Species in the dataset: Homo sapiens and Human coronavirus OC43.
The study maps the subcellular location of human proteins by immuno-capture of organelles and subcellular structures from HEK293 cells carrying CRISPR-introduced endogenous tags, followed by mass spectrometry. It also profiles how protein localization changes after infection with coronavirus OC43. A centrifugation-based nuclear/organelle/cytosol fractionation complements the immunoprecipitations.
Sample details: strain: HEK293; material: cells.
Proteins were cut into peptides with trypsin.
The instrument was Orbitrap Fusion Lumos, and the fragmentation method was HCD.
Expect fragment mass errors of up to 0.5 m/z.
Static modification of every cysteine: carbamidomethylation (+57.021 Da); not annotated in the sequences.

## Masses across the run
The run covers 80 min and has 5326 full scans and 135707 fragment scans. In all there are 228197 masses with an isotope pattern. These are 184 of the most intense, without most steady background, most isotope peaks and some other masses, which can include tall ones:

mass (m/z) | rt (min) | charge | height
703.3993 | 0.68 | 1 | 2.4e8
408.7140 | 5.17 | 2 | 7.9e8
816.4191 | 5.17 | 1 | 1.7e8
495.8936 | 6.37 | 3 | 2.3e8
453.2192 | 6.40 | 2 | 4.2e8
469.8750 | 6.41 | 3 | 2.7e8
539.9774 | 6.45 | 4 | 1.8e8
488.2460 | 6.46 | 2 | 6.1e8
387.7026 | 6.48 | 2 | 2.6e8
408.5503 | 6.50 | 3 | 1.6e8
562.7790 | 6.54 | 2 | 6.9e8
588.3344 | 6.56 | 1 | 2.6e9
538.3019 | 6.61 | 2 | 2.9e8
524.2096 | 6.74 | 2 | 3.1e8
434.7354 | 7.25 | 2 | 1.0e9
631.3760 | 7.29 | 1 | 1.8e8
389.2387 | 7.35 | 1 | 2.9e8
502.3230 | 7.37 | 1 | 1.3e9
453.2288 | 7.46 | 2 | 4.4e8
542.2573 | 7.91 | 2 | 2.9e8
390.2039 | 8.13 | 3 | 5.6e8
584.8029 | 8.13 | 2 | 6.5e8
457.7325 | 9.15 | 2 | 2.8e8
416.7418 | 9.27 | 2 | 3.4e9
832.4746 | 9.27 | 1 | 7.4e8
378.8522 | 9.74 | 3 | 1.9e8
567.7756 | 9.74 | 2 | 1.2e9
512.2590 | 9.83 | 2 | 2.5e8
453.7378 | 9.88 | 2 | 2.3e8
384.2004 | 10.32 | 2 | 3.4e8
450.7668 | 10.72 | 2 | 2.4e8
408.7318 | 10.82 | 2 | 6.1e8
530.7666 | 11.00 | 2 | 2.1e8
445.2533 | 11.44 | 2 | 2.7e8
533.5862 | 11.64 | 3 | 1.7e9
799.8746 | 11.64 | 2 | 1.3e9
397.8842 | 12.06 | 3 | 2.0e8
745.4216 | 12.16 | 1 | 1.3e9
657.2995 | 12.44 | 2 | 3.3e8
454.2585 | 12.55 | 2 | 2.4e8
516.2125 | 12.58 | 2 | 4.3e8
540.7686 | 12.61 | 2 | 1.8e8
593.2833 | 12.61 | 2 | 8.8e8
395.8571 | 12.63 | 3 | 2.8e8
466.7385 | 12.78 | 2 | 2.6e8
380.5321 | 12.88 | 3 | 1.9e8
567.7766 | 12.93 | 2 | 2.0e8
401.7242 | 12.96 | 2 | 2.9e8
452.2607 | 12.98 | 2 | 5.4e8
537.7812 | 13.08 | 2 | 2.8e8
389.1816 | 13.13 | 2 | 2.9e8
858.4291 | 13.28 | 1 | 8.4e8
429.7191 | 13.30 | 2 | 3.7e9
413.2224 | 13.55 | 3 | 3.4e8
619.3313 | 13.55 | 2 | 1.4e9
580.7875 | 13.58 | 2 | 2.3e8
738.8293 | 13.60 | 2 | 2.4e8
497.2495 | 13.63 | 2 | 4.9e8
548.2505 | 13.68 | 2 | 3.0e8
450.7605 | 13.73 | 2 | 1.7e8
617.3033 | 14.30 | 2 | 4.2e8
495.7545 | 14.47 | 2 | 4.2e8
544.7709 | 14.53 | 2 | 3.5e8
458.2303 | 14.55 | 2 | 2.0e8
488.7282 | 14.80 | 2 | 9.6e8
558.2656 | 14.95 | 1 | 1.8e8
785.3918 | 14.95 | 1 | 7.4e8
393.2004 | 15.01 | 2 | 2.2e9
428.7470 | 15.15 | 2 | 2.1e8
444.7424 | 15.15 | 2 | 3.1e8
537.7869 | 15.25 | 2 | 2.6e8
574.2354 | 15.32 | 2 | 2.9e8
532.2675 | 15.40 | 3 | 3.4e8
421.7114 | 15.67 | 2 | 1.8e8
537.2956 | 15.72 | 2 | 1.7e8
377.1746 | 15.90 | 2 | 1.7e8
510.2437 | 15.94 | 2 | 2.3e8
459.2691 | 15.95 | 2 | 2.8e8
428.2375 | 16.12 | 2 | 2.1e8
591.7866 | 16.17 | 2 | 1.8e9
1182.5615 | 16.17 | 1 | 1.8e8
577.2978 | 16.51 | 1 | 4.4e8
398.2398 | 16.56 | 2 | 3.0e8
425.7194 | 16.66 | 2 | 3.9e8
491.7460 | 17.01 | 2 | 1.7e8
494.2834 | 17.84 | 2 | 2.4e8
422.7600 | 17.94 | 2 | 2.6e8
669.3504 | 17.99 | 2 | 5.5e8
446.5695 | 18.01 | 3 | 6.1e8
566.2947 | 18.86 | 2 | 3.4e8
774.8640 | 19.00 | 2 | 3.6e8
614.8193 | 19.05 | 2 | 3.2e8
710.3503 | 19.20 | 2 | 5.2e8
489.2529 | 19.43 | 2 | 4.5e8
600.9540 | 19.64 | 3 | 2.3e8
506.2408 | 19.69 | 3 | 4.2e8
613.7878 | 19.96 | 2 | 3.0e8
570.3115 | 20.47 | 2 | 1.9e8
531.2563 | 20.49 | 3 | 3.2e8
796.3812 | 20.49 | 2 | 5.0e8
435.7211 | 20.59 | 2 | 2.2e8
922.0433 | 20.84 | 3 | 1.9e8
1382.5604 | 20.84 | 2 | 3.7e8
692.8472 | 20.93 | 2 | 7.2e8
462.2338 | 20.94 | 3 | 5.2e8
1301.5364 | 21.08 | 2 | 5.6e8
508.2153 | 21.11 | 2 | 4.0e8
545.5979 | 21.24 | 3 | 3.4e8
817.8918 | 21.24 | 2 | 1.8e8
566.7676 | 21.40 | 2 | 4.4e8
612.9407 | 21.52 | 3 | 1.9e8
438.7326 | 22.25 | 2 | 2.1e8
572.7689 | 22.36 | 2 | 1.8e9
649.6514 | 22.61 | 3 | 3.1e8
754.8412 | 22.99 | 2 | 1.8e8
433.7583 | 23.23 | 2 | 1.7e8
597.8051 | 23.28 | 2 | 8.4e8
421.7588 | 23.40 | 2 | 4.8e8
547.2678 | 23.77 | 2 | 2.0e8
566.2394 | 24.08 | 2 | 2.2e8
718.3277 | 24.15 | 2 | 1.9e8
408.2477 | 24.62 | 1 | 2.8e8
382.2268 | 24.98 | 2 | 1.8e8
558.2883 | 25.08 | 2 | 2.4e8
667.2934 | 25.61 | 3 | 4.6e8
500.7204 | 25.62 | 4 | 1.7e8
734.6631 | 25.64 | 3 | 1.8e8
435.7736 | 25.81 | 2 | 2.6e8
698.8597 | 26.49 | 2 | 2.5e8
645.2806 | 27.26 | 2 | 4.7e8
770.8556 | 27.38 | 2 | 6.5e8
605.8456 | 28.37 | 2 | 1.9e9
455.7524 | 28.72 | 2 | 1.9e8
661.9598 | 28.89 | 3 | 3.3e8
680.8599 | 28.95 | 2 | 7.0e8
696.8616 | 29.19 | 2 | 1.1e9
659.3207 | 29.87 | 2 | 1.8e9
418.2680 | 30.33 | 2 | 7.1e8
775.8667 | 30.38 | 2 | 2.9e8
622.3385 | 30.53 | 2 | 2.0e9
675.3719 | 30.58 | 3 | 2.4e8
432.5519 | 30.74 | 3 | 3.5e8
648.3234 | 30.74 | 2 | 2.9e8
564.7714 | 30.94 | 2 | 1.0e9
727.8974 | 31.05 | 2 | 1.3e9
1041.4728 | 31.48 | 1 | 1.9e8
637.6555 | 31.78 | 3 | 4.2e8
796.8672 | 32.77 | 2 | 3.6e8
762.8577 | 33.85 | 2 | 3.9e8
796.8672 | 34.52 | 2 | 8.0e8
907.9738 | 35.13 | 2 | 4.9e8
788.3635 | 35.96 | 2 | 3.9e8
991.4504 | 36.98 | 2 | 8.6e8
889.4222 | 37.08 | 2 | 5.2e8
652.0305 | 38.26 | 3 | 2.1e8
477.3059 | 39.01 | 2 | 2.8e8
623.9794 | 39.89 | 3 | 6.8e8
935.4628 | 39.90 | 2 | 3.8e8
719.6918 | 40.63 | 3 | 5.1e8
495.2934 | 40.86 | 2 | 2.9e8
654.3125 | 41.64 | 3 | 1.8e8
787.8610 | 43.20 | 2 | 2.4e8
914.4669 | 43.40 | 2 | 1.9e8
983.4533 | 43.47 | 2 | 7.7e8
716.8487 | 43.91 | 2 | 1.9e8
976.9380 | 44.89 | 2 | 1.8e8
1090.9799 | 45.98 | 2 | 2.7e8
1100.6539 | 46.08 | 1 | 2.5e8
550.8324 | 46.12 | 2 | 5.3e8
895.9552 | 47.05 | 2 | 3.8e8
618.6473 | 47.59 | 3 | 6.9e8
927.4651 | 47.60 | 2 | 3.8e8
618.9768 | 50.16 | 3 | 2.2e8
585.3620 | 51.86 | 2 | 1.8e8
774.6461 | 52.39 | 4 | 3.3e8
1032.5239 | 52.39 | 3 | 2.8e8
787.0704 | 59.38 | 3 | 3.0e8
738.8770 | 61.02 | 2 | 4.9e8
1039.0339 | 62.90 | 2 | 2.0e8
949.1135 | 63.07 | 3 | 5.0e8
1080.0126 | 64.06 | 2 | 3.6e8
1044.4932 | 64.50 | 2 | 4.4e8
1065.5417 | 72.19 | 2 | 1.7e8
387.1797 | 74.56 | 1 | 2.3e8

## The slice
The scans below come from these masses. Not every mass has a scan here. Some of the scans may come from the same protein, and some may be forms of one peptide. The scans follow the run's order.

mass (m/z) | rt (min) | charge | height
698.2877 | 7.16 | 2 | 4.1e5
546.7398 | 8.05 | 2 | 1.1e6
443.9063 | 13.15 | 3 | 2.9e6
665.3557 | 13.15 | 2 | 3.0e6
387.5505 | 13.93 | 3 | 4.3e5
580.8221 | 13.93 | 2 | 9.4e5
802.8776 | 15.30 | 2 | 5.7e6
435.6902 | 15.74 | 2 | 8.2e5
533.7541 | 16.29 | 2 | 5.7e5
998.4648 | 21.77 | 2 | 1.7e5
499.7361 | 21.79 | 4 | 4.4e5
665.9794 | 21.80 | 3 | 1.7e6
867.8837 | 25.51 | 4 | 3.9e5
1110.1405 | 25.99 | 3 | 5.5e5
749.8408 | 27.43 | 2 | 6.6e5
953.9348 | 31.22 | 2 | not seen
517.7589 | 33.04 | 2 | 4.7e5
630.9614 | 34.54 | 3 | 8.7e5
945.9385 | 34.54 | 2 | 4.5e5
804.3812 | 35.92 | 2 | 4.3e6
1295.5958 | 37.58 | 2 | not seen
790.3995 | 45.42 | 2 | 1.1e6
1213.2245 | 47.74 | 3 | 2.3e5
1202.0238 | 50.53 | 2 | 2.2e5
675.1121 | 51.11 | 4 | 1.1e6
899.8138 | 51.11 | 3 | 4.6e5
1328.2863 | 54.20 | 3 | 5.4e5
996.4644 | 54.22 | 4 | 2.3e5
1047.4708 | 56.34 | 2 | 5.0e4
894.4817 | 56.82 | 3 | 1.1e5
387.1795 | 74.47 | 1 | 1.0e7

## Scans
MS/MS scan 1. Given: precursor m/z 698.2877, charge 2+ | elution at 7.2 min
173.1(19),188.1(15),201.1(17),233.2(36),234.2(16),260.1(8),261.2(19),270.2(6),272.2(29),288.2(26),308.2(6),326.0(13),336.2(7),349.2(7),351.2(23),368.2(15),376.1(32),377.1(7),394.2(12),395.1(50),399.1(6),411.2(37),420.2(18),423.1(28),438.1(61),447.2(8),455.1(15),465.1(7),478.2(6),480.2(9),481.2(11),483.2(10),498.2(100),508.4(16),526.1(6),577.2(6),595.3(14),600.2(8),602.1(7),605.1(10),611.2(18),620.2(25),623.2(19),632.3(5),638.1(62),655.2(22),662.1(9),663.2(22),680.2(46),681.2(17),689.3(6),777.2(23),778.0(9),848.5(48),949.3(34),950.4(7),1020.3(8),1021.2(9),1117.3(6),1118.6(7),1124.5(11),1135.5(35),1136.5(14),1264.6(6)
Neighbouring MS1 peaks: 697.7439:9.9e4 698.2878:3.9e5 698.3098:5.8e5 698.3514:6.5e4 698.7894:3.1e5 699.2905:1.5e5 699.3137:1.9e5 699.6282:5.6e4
Matched peaks: y3 349.2; y4 478.2; y6 663.2; y7 777.2; y8 848.5; y9 949.3; y10 1020.3; y11 1135.5; y12 1264.6; b2 261.2; b3 376.1; b4 447.2; y11-H2O 1117.3; y11-NH3 1118.6; a2 233.2; parent-H2O++ 689.3; b3 M+1 377.1; y9 M+1 950.4; y11 M+1 1136.5
Plausible peptides:
#1 MEDATANGQEDSK (0.99)
From: Solute carrier family 26 member 6 (SLC26A6, Q9BXS9)

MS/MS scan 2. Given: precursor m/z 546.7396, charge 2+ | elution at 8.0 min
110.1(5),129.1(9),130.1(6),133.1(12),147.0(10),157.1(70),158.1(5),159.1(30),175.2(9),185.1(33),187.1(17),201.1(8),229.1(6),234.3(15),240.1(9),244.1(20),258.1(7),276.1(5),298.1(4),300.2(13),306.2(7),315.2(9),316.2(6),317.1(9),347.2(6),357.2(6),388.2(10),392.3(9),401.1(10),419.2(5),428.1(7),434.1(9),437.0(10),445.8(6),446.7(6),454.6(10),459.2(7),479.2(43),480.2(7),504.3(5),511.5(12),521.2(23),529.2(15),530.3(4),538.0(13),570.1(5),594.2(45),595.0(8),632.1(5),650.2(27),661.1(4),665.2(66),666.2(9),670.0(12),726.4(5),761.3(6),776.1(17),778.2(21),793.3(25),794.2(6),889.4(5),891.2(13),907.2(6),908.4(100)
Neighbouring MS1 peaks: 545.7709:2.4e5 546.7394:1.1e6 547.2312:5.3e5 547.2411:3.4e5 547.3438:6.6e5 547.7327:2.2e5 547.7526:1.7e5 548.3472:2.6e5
Matched peaks: y1 175.2; y3 392.3; y4 479.2; y5 594.2; y6 665.2; y7 793.3; y8 908.4; y8++ 454.6; b2 185.1; b3 300.2; b4 428.1; y2-H2O 317.1; a2 or y1-H2O 157.1; parent-H2O++ 538.0; y4 M+1 480.2; y5 M+1 595.0; y6 M+1 666.2; y7 M+1 794.2
Plausible peptides:
#1 ALDQADSGCR (0.99)
From: Mitochondrial dynamics protein MIEF1 (MIEF1, Q9NQG6)

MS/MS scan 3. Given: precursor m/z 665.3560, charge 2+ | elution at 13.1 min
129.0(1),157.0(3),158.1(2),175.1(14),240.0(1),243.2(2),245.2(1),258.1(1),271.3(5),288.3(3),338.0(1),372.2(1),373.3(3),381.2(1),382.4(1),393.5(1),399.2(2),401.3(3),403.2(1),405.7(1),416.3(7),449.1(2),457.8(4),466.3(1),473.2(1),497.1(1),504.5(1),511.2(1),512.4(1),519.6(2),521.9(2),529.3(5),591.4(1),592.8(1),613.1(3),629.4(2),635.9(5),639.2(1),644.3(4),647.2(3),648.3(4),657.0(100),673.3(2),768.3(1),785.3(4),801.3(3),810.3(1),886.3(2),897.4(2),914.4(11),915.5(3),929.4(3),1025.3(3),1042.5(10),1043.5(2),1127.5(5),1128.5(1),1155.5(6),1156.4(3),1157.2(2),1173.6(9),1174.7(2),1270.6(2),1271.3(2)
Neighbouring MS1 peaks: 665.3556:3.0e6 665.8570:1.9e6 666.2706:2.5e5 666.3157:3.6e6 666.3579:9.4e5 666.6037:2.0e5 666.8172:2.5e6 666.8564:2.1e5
Matched peaks: y1 175.1; y2 288.3; y3 416.3; y6 801.3; y7 929.4; y8 1042.5; y9 1173.6; b4 529.3; b6 785.3; b7 914.4; b7++ 457.8; y1-H2O 157.0; b7-NH3 897.4; a3 373.3; a9 1127.5; b7 M+1 915.5; y8 M+1 1043.5; y9 M+1 1174.7
Plausible peptides:
#1 RMLQQQEQLR (0.99)
From: Pericentriolar material 1 protein (PCM1, Q15154)

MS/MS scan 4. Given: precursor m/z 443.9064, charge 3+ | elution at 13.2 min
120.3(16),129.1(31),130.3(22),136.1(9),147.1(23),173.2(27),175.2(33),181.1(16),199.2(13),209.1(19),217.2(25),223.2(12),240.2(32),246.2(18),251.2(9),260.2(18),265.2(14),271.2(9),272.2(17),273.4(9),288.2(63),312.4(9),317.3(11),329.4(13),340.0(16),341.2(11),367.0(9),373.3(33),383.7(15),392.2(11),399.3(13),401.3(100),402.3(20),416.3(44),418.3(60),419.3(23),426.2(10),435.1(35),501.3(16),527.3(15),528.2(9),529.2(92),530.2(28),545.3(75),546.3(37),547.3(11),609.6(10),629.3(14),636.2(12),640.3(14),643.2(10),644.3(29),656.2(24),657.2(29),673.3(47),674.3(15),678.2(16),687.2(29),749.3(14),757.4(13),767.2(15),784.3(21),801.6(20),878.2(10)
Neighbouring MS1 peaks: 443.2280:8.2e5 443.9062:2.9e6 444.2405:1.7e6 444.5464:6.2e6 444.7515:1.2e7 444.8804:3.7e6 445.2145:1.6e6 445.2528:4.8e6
The same neutral mass as scan 3, at another charge and at about the same time. The peaks in common include that scan's b4, y1, y3 and y6.
Matched peaks: y1 175.2; y3 416.3; y4 545.3; y5 673.3; y6 801.6; b4 529.2; b4++ 265.2; b5 657.2; b5++ 329.4; y3-NH3 399.3; y4-H2O 527.3; a1 129.1; a2 260.2; a3 373.3; b2-NH3 or y2-NH3 271.2; y2 or b2 288.2; b3 or y6++ 401.3; b4 M+1 530.2; y5 M+1 674.3
Plausible peptides:
#1 RMLQQQEQLR (0.99)
From: Pericentriolar material 1 protein (PCM1, Q15154)

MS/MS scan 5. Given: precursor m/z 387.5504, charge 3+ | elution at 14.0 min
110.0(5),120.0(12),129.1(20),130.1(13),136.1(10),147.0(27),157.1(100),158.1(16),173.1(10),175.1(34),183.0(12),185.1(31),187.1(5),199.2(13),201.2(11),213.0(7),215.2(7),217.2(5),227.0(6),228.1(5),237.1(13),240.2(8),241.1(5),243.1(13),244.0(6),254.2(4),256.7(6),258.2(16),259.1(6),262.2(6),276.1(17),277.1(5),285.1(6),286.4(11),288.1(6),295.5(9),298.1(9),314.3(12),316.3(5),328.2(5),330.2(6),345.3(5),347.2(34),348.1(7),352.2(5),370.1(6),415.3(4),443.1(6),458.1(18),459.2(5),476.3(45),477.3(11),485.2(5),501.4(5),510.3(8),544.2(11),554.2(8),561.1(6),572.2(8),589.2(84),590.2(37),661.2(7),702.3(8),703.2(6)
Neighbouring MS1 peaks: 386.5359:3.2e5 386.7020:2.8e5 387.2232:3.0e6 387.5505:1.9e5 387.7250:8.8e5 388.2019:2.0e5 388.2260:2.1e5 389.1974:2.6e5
Matched peaks: y1 175.1; y2 276.1; y4 476.3; y5 589.2; y5++ 295.5; b2 285.1; b4 485.2; b4++ 243.1; b5 572.2; y1-H2O 157.1; y2-H2O 258.2; a1 129.1; a3 328.2; y5-H2O++ or b5++ 286.4; y4 M+1 477.3; y5 M+1 590.2
Plausible peptides:
#1 RQAESLSLTR (0.99)
From: Pericentriolar material 1 protein (PCM1, Q15154)

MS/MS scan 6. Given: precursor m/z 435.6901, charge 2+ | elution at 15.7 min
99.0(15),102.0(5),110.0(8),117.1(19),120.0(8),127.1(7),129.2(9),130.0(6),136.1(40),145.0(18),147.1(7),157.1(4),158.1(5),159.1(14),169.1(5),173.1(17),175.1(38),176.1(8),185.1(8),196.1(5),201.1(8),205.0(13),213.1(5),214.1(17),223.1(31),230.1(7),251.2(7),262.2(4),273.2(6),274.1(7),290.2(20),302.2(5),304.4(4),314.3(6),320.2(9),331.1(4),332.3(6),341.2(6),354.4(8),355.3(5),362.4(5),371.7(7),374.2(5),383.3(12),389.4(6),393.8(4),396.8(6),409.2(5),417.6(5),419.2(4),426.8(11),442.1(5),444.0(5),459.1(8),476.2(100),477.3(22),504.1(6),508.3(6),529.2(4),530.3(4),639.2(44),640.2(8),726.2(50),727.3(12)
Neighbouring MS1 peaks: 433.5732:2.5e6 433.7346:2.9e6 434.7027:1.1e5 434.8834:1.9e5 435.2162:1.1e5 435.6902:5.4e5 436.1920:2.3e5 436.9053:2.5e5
Matched peaks: y1 175.1; y2 290.2; y3 476.2; y4 639.2; y4++ 320.2; y5 726.2; b2 145.0; y1-H2O 157.1; y1-NH3 158.1; y2-NH3 273.2; b2-H2O 127.1; b3-H2O 214.1; a2 117.1; parent-H2O++ 426.8; Imm-Y 136.1; Imm-W 159.1; y3 M+1 477.3; y4 M+1 640.2; y5 M+1 727.3
Plausible peptides:
#1 GSSYWDR (0.99)
From: Mitochondrial dynamics protein MIEF1 (MIEF1, Q9NQG6)

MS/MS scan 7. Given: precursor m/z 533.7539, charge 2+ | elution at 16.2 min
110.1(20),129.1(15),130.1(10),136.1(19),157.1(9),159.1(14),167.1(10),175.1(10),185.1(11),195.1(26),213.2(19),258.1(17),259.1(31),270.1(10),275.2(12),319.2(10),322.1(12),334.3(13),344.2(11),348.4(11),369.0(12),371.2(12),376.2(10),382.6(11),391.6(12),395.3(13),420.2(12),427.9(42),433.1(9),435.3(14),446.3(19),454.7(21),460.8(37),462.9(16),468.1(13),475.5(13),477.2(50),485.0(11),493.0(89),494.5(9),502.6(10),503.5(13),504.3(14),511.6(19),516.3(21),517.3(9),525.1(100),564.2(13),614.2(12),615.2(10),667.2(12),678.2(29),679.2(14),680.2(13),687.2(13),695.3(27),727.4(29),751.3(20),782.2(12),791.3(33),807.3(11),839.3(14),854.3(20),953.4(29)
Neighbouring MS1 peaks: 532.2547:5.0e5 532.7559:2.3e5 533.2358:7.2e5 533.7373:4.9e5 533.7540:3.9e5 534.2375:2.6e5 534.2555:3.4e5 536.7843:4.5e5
Matched peaks: y1 175.1; y2 322.1; y3 435.3; y4 564.2; y5 678.2; y6 791.3; y1-H2O 157.1; y7-H2O++ 460.8; b2-H2O 258.1; b2-NH3 259.1; b3-H2O 371.2; b5-H2O 614.2; b6-H2O 727.4; parent-H2O++ 525.1; y5 M+1 679.2
Plausible peptides:
#1 QM(ox)LNELM(ox)R (0.99)
From: Pericentriolar material 1 protein (PCM1, Q15154)

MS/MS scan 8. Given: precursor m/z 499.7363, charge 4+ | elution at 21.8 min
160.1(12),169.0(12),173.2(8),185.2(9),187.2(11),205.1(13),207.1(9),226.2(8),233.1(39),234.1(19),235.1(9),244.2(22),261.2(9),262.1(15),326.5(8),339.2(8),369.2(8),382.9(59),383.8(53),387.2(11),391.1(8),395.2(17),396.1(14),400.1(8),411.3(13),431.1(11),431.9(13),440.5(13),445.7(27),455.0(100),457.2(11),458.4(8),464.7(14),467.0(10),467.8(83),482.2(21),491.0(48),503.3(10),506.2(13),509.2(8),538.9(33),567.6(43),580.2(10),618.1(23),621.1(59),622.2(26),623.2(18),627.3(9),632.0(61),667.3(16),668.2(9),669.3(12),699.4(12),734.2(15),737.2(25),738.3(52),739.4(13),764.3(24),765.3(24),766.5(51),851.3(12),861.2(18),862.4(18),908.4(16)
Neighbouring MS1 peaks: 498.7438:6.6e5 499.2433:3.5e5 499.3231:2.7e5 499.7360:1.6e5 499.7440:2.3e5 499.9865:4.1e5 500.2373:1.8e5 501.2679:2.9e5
Matched peaks: y2 262.1; y3 391.1; y4 506.2; y5 621.1; y6 734.2; b5 627.3; b6 764.3; b7++ 411.3; b8 908.4; b8++ 455.0; b9++ 503.3; b10++ 538.9; b11++ 567.6; b12++ 632.0; b6++ or b3 382.9; y5 M+1 622.2
Plausible peptides:
#1 RILEDHGSPAGEIDDEDK (0.99)
From: Pericentriolar material 1 protein (PCM1, Q15154)

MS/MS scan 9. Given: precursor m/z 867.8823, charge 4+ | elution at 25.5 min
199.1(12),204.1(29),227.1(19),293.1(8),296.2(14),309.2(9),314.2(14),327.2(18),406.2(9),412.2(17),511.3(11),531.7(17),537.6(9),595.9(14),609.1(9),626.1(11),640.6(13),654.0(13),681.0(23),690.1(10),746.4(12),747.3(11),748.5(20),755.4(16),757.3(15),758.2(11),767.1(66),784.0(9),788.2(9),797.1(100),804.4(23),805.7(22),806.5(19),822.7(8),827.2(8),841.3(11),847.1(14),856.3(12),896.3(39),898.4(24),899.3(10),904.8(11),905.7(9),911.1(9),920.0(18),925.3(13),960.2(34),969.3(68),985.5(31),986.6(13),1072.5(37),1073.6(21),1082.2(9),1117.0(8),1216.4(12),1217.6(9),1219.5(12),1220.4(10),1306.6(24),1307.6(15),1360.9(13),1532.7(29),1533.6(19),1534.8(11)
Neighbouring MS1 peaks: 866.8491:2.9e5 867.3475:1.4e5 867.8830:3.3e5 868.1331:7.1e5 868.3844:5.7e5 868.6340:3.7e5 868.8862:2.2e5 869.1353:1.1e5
Matched peaks: y3 412.2; y4 511.3; y7 841.3; y8 898.4; y9 985.5; y10 1072.5; y11 1219.5; y12 1306.6; y14 1532.7; b8 925.3; b9++ 531.7; b10++ 595.9; b13++ 755.4; b16++ 904.8; b17++ 969.3; b19++ 1082.2; b14-H3PO4++ 757.3; b17-H3PO4++ 920.0; y12++ or y18+++ 654.0; b21-H3PO4+++ or y14++ 767.1; y22-H2O+++ or b14-H2O++ 797.1; b15-H3PO4++ or b14++ 805.7; b16-H2O++ or b16-NH3++ 896.3; y8 M+1 899.3; y9 M+1 986.6; y10 M+1 1073.6; y11 M+1 1220.4; y12 M+1 1307.6; y14 M+1 1533.6
Plausible peptides:
#1 RTNSDS(ph)ALHQSTMTPTQPESFSSGSQDVHQK (0.60)
#2 RTNS(ph)DSALHQSTMTPTQPESFSSGSQDVHQK (0.25)
#3 RT(ph)NSDSALHQSTMTPTQPESFSSGSQDVHQK (0.10)
From: CREB-regulated transcription coactivator 1 (CRTC1, Q6UUV9)

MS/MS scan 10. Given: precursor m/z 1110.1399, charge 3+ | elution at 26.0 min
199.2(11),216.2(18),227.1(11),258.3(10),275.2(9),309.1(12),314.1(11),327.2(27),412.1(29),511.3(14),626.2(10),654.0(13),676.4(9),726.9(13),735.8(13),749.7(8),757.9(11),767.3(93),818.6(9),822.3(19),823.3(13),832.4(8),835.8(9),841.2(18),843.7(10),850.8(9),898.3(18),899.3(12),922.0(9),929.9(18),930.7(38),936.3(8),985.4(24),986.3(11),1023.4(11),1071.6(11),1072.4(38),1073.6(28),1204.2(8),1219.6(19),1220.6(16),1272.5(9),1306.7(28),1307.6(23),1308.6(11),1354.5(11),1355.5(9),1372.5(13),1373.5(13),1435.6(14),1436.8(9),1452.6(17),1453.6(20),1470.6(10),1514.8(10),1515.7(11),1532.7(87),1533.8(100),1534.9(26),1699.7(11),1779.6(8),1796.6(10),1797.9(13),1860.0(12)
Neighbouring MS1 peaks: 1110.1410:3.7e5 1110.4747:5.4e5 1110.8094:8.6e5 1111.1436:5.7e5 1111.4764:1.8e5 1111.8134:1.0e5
Matched peaks: y2 275.2; y3 412.1; y4 511.3; y5 626.2; y7 841.2; y8 898.3; y9 985.4; y10 1072.4; y11 1219.6; y12 1306.7; y13 1435.6; y14 1532.7; y14++ 767.3; y17++ 929.9; b2 216.2; b13 1470.6; b16 1796.6; b9-H3PO4 936.3; b10-H3PO4 1023.4; b13-H2O 1452.6; b13-NH3 1453.6; y12++ or y18+++ 654.0; b13-H3PO4 or y25++ 1372.5; y8 M+1 899.3; y9 M+1 986.3; y10 M+1 1073.6; y11 M+1 1220.6; y12 M+1 1307.6; y14 M+1 1533.8
Plausible peptides:
#1 TNS(ph)DSALHQSTM(ox)TPTQPESFSSGSQDVHQK (0.35)
#2 TNSDS(ph)ALHQSTM(ox)TPTQPESFSSGSQDVHQK (0.30)
#3 TNSDSALHQS(ph)TM(ox)TPTQPESFSSGSQDVHQK (0.20)
#4 TNSDSALHQSTM(ox)T(ph)PTQPESFSSGSQDVHQK (0.05)
From: CREB-regulated transcription coactivator 1 (CRTC1, Q6UUV9)

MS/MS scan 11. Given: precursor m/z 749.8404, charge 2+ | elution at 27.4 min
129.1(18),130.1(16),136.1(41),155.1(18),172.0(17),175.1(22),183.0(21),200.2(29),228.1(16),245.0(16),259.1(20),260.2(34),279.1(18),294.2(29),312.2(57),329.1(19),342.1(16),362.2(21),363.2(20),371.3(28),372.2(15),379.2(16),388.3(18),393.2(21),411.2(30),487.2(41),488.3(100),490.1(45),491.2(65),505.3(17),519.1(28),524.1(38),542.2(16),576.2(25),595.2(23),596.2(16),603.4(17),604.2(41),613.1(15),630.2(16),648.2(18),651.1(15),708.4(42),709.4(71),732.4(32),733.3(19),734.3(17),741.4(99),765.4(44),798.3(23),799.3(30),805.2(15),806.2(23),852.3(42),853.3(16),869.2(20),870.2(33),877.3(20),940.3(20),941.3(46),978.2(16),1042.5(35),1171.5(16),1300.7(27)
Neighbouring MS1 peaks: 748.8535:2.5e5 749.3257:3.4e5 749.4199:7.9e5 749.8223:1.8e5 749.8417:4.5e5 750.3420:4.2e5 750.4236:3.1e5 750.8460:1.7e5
Matched peaks: y2 294.2; y3 393.2; y5 651.1; y6 798.3; y7 869.2; y8 940.3; b2 200.2; b3 329.1; b6 630.2; y1-H2O 129.1; y4-NH3 505.3; b2-NH3 183.0; b3-NH3 312.2; b5-NH3 542.2; a2 172.0
Plausible peptides:
#1 QAEETAAFEEVM(ox)K (0.99)
From: CREB-regulated transcription coactivator 1 (CRTC1, Q6UUV9)

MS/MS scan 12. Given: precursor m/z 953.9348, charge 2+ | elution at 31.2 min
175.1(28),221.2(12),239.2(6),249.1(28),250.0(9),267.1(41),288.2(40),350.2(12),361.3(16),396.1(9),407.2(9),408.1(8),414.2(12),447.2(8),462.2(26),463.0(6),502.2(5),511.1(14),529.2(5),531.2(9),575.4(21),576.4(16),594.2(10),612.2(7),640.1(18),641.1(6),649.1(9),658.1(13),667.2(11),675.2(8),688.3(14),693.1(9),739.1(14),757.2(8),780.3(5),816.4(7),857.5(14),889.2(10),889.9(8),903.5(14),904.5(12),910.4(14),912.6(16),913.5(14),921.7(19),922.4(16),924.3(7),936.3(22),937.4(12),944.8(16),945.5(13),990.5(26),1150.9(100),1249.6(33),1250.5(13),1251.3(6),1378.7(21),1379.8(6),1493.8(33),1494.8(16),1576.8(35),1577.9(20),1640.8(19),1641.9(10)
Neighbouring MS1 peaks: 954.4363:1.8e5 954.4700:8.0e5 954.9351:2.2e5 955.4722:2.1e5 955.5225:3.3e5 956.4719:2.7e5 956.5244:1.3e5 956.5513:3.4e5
Matched peaks: y1 175.1; y3 361.3; y4 462.2; y5 575.4; y6 688.3; y7 816.4; y8 903.5; y9 990.5; y11 1249.6; y12 1378.7; y13 1493.8; y14 1640.8; y15++ 889.9; b2 267.1; b3 414.2; b4 529.2; b5 658.1; b6 757.2; b2-H2O 249.1; b3-H2O 396.1; b4-H2O 511.1; b5-H2O 640.1; a2 239.2; parent-H2O++ 944.8; y4 M+1 463.0; b5-H2O M+1 641.1; y11 M+1 1250.5; y12 M+1 1379.8; y13 M+1 1494.8; y14 M+1 1641.9
Plausible peptides:
#1 EHM(ox)DEVCSSQLLTSVR (0.99)
From: Pericentriolar material 1 protein (PCM1, Q15154)

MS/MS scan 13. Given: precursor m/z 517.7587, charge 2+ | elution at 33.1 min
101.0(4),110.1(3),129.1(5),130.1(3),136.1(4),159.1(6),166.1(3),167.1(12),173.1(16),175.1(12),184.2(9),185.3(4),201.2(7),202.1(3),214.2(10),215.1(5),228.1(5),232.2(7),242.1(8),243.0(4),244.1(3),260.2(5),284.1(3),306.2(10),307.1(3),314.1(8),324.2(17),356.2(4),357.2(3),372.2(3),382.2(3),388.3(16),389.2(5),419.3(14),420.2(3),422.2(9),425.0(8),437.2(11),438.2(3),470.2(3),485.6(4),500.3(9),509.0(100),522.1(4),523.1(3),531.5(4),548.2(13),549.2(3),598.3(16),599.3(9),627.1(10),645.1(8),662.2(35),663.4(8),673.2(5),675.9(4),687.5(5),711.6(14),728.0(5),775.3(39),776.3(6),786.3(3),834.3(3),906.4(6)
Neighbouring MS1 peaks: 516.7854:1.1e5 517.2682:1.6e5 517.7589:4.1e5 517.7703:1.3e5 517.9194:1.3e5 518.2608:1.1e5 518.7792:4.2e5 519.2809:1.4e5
Matched peaks: y1 175.1; y2 306.2; y3 419.3; y4 548.2; y5 662.2; y6 775.3; y6++ 388.3; y7 906.4; b2 260.2; b2-H2O 242.1; b3-NH3 356.2; b4-NH3 470.2; b5-H2O 598.3; a1 101.0; parent-H2O++ 509.0; y3 M+1 420.2; y4 M+1 549.2; y5 M+1 663.4; y6 M+1 776.3
Plausible peptides:
#1 QMLNELMR (0.99)
From: Pericentriolar material 1 protein (PCM1, Q15154)

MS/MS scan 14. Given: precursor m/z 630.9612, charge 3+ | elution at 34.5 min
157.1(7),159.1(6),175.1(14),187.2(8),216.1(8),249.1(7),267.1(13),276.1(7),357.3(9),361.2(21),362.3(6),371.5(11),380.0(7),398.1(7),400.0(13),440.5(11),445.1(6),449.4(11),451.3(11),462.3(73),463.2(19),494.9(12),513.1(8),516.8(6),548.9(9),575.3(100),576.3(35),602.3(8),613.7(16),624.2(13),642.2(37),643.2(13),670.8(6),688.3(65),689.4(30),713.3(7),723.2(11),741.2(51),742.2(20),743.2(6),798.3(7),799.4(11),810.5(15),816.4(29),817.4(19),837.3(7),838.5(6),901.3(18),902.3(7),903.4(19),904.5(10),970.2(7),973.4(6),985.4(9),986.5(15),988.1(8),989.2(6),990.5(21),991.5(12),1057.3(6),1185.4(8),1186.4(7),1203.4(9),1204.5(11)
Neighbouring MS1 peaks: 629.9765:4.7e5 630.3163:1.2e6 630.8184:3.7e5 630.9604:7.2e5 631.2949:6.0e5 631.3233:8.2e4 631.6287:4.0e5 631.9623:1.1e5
Against scan 12, this peptide measures about 15.99 Da lighter. Shared peaks include scan 12's y1, y3, y4, y5, y6, y7, y8 and y9. Moved by the same mass: that scan's b3 to 398.1, b4 to 513.1, b5 to 642.2, b6 to 741.2.
Matched peaks: y1 175.1; y3 361.2; y4 462.3; y5 575.3; y6 688.3; y7 816.4; y8 903.4; y9 990.5; b2 267.1; b3 398.1; b4 513.1; b5 642.2; b6 741.2; b6++ 371.5; b7 901.3; b7++ 451.3; b8++ 494.9; b10 1203.4; b10++ 602.3; y1-H2O 157.1; y4-NH3 445.1; y7-NH3 799.4; b2-H2O 249.1; b3-H2O 380.0; b5-H2O 624.2; b6-H2O 723.2; b8-H2O 970.2; b9-H2O 1057.3; b10-H2O 1185.4; a6 713.3; y3 M+1 362.3; y4 M+1 463.2; y5 M+1 576.3; b5 M+1 643.2; y6 M+1 689.4; b6 M+1 742.2; y7 M+1 817.4; b7 M+1 902.3; y8 M+1 904.5; y9 M+1 991.5; b10-H2O M+1 1186.4
Plausible peptides:
#1 EHMDEVCSSQLLTSVR (0.99)
From: Pericentriolar material 1 protein (PCM1, Q15154)

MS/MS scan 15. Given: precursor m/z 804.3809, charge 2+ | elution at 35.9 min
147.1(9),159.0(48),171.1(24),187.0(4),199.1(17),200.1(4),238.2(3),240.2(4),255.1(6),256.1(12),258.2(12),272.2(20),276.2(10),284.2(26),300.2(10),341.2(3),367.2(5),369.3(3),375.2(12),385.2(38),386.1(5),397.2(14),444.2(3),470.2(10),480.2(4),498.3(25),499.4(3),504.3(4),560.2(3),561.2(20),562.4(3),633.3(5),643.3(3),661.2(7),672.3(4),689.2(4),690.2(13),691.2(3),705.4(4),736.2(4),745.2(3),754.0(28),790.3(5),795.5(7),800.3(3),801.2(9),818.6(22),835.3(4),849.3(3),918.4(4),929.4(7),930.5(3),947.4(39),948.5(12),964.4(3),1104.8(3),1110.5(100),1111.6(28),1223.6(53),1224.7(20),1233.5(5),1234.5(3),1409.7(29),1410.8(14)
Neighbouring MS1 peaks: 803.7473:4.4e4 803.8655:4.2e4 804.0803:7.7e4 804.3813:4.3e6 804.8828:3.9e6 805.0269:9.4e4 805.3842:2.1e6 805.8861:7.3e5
Matched peaks: y1 147.1; y2 276.2; y3 375.2; y4 504.3; y5 561.2; y6 690.2; y7 818.6; y8 947.4; y9 1110.5; y10 1223.6; y11 1409.7; y11++ 705.4; y12++ 754.0; b2 199.1; b3 385.2; b4 498.3; b5 661.2; b6 790.3; b7 918.4; b10 1233.5; y2-H2O 258.2; y6-H2O 672.3; y8-H2O 929.4; b3-H2O 367.2; b4-H2O 480.2; b5-H2O 643.3; a2 171.1; a4 470.2; a5 633.3; parent-H2O++ 795.5; Imm-W 159.0; b3 M+1 386.1; b4 M+1 499.4; y5 M+1 562.4; y6 M+1 691.2; y8 M+1 948.5; y9 M+1 1111.6; y10 M+1 1224.7; b10 M+1 1234.5; y11 M+1 1410.8
Plausible peptides:
#1 TPWLYEQEGEVEK (0.99)
From: Pericentriolar material 1 protein (PCM1, Q15154)

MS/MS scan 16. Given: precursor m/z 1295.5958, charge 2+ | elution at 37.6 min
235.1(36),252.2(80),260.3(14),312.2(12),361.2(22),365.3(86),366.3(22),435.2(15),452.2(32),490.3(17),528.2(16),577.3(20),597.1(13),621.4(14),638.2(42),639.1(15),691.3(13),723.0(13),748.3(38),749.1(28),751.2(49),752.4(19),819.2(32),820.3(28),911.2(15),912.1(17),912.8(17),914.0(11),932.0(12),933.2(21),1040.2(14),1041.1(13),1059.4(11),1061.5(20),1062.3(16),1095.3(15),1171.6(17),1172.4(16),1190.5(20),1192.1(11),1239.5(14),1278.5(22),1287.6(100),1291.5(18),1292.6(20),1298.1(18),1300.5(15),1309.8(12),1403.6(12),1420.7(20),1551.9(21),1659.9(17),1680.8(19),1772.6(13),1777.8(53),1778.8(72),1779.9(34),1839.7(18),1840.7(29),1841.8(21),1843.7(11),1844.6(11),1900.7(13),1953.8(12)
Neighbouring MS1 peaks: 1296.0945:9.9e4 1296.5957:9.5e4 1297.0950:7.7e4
Matched peaks: y2 260.3; y3 361.2; y4 490.3; y5 577.3; y6 691.3; y7 748.3; y8 819.2; y10 1061.5; y11 1190.5; y12 1291.5; y16 1839.7; b2 252.2; b3 365.3; b4 452.2; b6 638.2; b7 751.2; b8 911.2; b9 1040.2; b10 1171.6; b2-NH3 235.1; b4-NH3 435.2; b6-NH3 621.4; b3 M+1 366.3; b6 M+1 639.1; b7 M+1 752.4
Plausible peptides:
#1 NHLSGEICEMQTEELAGNSETLK (0.99)
From: Pericentriolar material 1 protein (PCM1, Q15154)

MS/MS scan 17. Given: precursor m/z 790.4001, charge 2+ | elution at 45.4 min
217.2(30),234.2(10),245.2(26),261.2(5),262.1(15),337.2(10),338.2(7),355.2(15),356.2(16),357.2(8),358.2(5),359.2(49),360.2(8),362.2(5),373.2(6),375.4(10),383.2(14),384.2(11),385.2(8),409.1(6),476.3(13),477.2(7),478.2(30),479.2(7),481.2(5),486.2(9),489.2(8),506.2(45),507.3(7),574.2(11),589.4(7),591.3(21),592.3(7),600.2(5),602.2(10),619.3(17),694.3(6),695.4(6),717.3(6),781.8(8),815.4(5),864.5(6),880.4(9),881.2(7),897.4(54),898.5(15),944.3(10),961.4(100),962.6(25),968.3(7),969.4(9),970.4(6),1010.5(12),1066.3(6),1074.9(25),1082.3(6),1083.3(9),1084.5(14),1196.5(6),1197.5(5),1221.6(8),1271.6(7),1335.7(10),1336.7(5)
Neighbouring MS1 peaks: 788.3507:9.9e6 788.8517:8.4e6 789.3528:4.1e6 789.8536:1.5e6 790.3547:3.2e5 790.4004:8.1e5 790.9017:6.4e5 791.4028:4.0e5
Matched peaks: y2 261.2; y3 362.2; y4 476.3; y5 589.4; y7 864.5; y8 961.4; y8++ 481.2; y10 1221.6; y11 1335.7; b2 245.2; b3 359.2; b4 506.2; b5 619.3; b4-NH3 489.2; b5-NH3 602.2; a2 217.2; a4 478.2; a5 591.3; b3 M+1 360.2; b4 M+1 507.3; y8 M+1 962.6; y11 M+1 1336.7
Plausible peptides:
#1 PFNFLPM(ox)QINTNK (0.99)
From: Pericentriolar material 1 protein (PCM1, Q15154)

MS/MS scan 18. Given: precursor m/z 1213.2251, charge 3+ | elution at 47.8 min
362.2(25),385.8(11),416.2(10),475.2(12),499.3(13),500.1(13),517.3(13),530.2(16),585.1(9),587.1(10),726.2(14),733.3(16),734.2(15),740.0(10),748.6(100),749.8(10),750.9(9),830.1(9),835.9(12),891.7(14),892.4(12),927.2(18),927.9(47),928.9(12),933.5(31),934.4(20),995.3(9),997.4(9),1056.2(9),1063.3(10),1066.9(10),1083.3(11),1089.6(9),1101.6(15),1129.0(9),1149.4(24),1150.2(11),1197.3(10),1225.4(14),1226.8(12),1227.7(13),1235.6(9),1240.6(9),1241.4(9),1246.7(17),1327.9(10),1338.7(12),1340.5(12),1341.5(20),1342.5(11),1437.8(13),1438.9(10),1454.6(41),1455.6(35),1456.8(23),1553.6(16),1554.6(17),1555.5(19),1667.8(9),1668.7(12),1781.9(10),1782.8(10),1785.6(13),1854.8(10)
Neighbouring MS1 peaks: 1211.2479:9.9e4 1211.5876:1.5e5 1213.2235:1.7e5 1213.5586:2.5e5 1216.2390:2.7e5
Matched peaks: y3 362.2; y4 475.2; y10 1063.3; y12 1341.5; y14 1554.6; y15 1667.8; y22++ 1197.3; y23++ 1240.6; b4 416.2; b5 517.3; b11 1101.6; b23++ 1149.4; b5-H2O 499.3; b5-NH3 500.1; b7-NH3 726.2; y14 M+1 1555.5; y15 M+1 1668.7
Plausible peptides:
#1 SAQETPESSLAGSPDTESPVLVNDYEAESGN(deam)ISQK (0.50)
#2 SAQETPESSLAGSPDTESPVLVN(deam)DYEAESGNISQK (0.30)
#3 SAQETPESSLAGSPDTESPVLVNDYEAESGNISQK picked at isotope +1 (0.05)
From: Pericentriolar material 1 protein (PCM1, Q15154)

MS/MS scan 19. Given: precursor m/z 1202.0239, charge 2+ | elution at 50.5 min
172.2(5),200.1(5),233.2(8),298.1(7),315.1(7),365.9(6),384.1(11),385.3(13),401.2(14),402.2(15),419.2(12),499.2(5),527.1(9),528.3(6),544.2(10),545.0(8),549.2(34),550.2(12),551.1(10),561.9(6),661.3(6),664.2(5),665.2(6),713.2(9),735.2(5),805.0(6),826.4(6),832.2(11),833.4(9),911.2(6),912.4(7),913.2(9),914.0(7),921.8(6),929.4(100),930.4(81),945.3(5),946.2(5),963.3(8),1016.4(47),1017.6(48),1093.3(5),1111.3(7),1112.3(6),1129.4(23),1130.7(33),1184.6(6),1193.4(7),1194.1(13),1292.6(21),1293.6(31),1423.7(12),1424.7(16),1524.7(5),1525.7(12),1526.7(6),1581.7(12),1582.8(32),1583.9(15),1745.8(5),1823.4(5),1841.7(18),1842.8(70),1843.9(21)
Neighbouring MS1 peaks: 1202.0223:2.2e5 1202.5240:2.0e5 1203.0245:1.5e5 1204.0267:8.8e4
Matched peaks: y4 549.2; y5 664.2; y6 735.2; y7 832.2; y8 929.4; y9 1016.4; y10 1129.4; y11 1292.6; y12 1423.7; y13 1524.7; y14 1581.7; y16 1841.7; y16++ 921.8; b2 200.1; b3 315.1; b4 402.2; b10 1111.3; b3-NH3 298.1; b4-H2O 384.1; b5-H2O 544.2; b9-NH3 963.3; b10-H2O 1093.3; a2 172.2; y4 M+1 550.2; b10 M+1 1112.3
Plausible peptides:
#1 QADSCPYGTMYLSPPADTSWR (0.99)
From: CREB-regulated transcription coactivator 1 (CRTC1, Q6UUV9)

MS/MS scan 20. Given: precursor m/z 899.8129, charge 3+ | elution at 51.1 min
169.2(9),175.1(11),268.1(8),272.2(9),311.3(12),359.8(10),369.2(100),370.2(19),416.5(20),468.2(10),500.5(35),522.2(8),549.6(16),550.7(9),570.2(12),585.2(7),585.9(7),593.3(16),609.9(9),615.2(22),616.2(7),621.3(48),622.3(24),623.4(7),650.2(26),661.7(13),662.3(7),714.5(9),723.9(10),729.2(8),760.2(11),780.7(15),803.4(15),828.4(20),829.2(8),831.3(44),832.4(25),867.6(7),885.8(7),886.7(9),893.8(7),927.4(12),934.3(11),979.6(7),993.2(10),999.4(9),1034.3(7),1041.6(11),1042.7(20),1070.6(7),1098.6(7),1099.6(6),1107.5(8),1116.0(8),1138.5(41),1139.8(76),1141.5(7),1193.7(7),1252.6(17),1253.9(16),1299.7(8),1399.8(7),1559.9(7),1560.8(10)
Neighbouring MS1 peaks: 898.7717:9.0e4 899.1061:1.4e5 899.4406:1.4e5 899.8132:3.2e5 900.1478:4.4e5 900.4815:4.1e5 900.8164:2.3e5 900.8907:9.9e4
Matched peaks: y1 175.1; y2 272.2; y3 369.2; y4 468.2; y5 615.2; y7 828.4; y8 927.4; y9 1041.6; y10 1138.5; y10++ 570.2; y11 1252.6; y12 1399.8; y17++ 934.3; b4 522.2; b5 621.3; b5++ 311.3; b6++ 359.8; b7 831.3; b7++ 416.5; b9 999.4; b9++ 500.5; b10 1098.6; b12++ 650.2; b14 1559.9; b14++ 780.7; b20++ 1116.0; a5 593.3; a10 1070.6; y6 or b13-H2O++ 714.5; parent-H2O+++ 893.8; y3 M+1 370.2; y5 M+1 616.2; b5 M+1 622.3; y7 M+1 829.2; b7 M+1 832.4
Plausible peptides:
#1 RDLHVPIPAVAEM(ox)NPNVNVFVPPR (0.99)

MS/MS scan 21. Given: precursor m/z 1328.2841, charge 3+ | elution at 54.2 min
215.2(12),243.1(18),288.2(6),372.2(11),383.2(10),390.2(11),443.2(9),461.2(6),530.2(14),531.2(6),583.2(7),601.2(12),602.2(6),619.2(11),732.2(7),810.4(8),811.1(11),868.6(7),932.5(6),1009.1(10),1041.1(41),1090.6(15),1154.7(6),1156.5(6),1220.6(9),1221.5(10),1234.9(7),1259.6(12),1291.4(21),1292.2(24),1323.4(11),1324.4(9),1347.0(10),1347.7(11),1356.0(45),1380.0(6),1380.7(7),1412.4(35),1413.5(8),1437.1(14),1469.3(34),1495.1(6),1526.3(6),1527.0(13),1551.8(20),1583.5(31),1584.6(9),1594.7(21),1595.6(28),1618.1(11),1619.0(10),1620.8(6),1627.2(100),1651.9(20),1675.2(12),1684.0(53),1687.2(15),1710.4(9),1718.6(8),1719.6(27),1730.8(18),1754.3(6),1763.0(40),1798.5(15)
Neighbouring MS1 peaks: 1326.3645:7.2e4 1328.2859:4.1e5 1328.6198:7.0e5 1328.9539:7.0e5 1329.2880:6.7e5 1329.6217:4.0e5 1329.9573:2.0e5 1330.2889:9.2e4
Matched peaks: y11 1220.6; y15++ 810.4; y17++ 932.5; y23++ 1291.4; y31++ 1718.6; b2 243.1; b3 390.2; b4 461.2; b6 619.2; b7 732.2; b3-H2O 372.2; b4-H2O 443.2; b5-H2O 530.2; b6-H2O 601.2; a2 215.2; b29-H2O++ or b29-NH3++ 1595.6; b5-H2O M+1 531.2
Plausible peptides:
#1 ELFASALSNDLLQNCQVSEEDGRGEPAM(ox)ESSQIVSR (0.90)
From: Pericentriolar material 1 protein (PCM1, Q15154)

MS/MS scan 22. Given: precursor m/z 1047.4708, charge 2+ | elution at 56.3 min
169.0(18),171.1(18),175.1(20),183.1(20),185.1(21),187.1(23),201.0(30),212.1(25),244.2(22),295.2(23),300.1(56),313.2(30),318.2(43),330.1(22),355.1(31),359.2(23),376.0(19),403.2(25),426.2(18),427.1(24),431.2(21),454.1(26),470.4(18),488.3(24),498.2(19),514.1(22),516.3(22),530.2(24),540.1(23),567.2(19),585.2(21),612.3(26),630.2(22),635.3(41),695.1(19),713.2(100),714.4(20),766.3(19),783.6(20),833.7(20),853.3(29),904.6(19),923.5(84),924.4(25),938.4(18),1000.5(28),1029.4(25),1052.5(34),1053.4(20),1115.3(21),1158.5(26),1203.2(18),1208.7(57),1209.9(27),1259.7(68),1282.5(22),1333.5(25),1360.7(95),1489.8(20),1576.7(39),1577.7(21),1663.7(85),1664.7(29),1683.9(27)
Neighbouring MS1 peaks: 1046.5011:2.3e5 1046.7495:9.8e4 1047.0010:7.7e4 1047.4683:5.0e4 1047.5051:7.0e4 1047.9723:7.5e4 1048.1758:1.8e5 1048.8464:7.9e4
Matched peaks: y1 175.1; y3 359.2; y4 488.3; y5 635.3; y6 766.3; y7 853.3; y8 1000.5; y9 1115.3; y11 1259.7; y11++ 630.2; y12 1360.7; y13 1489.8; y14 1576.7; y15 1663.7; b3 318.2; b4 431.2; y4-H2O 470.4; b2-H2O 171.1; b3-H2O 300.1; a4 403.2; y14 M+1 1577.7; y15 M+1 1664.7
Plausible peptides:
#1 STEISSETGSDFSMFEALR (0.99)
From: Pericentriolar material 1 protein (PCM1, Q15154)

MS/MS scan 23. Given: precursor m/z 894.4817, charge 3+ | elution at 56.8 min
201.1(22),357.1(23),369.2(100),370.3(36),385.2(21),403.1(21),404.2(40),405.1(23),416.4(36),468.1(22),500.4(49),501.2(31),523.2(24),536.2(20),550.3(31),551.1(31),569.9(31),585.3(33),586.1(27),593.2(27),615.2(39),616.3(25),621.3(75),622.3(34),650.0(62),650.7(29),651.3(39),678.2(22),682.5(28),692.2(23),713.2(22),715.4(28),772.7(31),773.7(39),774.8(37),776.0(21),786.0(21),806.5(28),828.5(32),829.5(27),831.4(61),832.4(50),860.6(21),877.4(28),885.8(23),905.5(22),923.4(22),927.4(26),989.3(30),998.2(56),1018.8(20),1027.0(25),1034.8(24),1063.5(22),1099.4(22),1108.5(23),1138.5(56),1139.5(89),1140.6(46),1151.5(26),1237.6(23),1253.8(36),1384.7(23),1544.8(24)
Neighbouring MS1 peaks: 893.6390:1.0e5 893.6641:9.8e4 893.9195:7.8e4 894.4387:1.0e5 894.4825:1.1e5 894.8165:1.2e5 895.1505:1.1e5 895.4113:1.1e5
Relative to scan 20, this peptide measures about 15.99 Da lighter. Shared peaks include that scan's b12++, y3, y4, y5, y7, y8, y10 and y10++. Moved by the same mass, divided by the ion's charge: that scan's b14++ to 772.7.
Matched peaks: y3 369.2; y4 468.1; y5 615.2; y7 828.5; y8 927.4; y10 1138.5; y10++ 569.9; y12++ 692.2; y16++ 877.4; b3 385.2; b5 621.3; b7 831.4; b7++ 416.4; b9++ 500.4; b11++ 585.3; b12++ 650.0; b13++ 715.4; b14++ 772.7; a3 357.1; a5 593.2; y3 M+1 370.3; b5 M+1 622.3
Plausible peptides:
#1 RDLHVPIPAVAEMNPNVNVFVPPR (0.99)

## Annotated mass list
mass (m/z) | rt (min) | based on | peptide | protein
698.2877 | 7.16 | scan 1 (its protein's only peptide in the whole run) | MEDATANGQEDSK | SLC26A6 (rests on one peptide)
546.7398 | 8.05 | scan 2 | ALDQADSGCR | MIEF1
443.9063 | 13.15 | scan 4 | RMLQQQEQLR | PCM1
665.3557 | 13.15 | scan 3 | RMLQQQEQLR | PCM1
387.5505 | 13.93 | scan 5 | RQAESLSLTR | PCM1
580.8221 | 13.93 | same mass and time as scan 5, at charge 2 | RQAESLSLTR | PCM1
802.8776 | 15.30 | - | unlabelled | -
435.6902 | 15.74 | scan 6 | GSSYWDR | MIEF1
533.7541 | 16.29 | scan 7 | QM(ox)LNELM(ox)R | PCM1
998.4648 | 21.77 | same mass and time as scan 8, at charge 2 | RILEDHGSPAGEIDDEDK | PCM1
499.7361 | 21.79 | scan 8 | RILEDHGSPAGEIDDEDK | PCM1
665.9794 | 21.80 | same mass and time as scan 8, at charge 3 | RILEDHGSPAGEIDDEDK | PCM1
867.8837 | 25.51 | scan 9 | RTNSDS(ph)ALHQSTMTPTQPESFSSGSQDVHQK (site uncertain) | CRTC1
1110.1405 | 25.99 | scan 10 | TNS(ph)DSALHQSTM(ox)TPTQPESFSSGSQDVHQK (site uncertain) | CRTC1
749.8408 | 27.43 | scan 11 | QAEETAAFEEVM(ox)K | CRTC1
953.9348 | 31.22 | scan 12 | EHM(ox)DEVCSSQLLTSVR | PCM1
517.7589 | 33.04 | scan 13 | QMLNELMR | PCM1
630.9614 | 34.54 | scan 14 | EHMDEVCSSQLLTSVR | PCM1
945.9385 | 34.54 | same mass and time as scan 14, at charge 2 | EHMDEVCSSQLLTSVR | PCM1
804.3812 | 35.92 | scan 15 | TPWLYEQEGEVEK | PCM1
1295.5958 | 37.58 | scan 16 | NHLSGEICEMQTEELAGNSETLK | PCM1
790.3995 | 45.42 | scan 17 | PFNFLPM(ox)QINTNK | PCM1
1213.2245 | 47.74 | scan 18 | SAQETPESSLAGSPDTESPVLVNDYEAESGN(deam)ISQK (modification uncertain) | PCM1
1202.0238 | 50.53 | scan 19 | QADSCPYGTMYLSPPADTSWR | CRTC1
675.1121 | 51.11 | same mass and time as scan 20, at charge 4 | RDLHVPIPAVAEM(ox)NPNVNVFVPPR | -
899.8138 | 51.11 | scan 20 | RDLHVPIPAVAEM(ox)NPNVNVFVPPR | -
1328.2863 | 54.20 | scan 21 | ELFASALSNDLLQNCQVSEEDGRGEPAM(ox)ESSQIVSR | PCM1
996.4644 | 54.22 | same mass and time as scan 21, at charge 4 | ELFASALSNDLLQNCQVSEEDGRGEPAM(ox)ESSQIVSR | PCM1
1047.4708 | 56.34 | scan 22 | STEISSETGSDFSMFEALR | PCM1
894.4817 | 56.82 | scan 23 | RDLHVPIPAVAEMNPNVNVFVPPR | -
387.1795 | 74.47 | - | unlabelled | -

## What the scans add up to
- Scans 2 and 6: 2 peptides of Mitochondrial dynamics protein MIEF1 (MIEF1, Q9NQG6). These scans cover residues 244-250 and 351-360 of its 463 residues.
- Scans 3, 4, 5, 7, 8, 12, 13, 14, 15, 16, 17, 18, 21 and 22: 11 peptides of Pericentriolar material 1 protein (PCM1, Q15154). These scans cover residues 140-152, 173-208, 285-294, 366-375, 1077-1084, 1209-1221, 1364-1382, 1610-1625, 1723-1740, 1923-1957 and 1992-2014 of its 2024 residues.
- Scans 9, 10, 11 and 19: 4 peptides of CREB-regulated transcription coactivator 1 (CRTC1, Q6UUV9). These scans cover residues 21-33 and 127-178 of its 634 residues.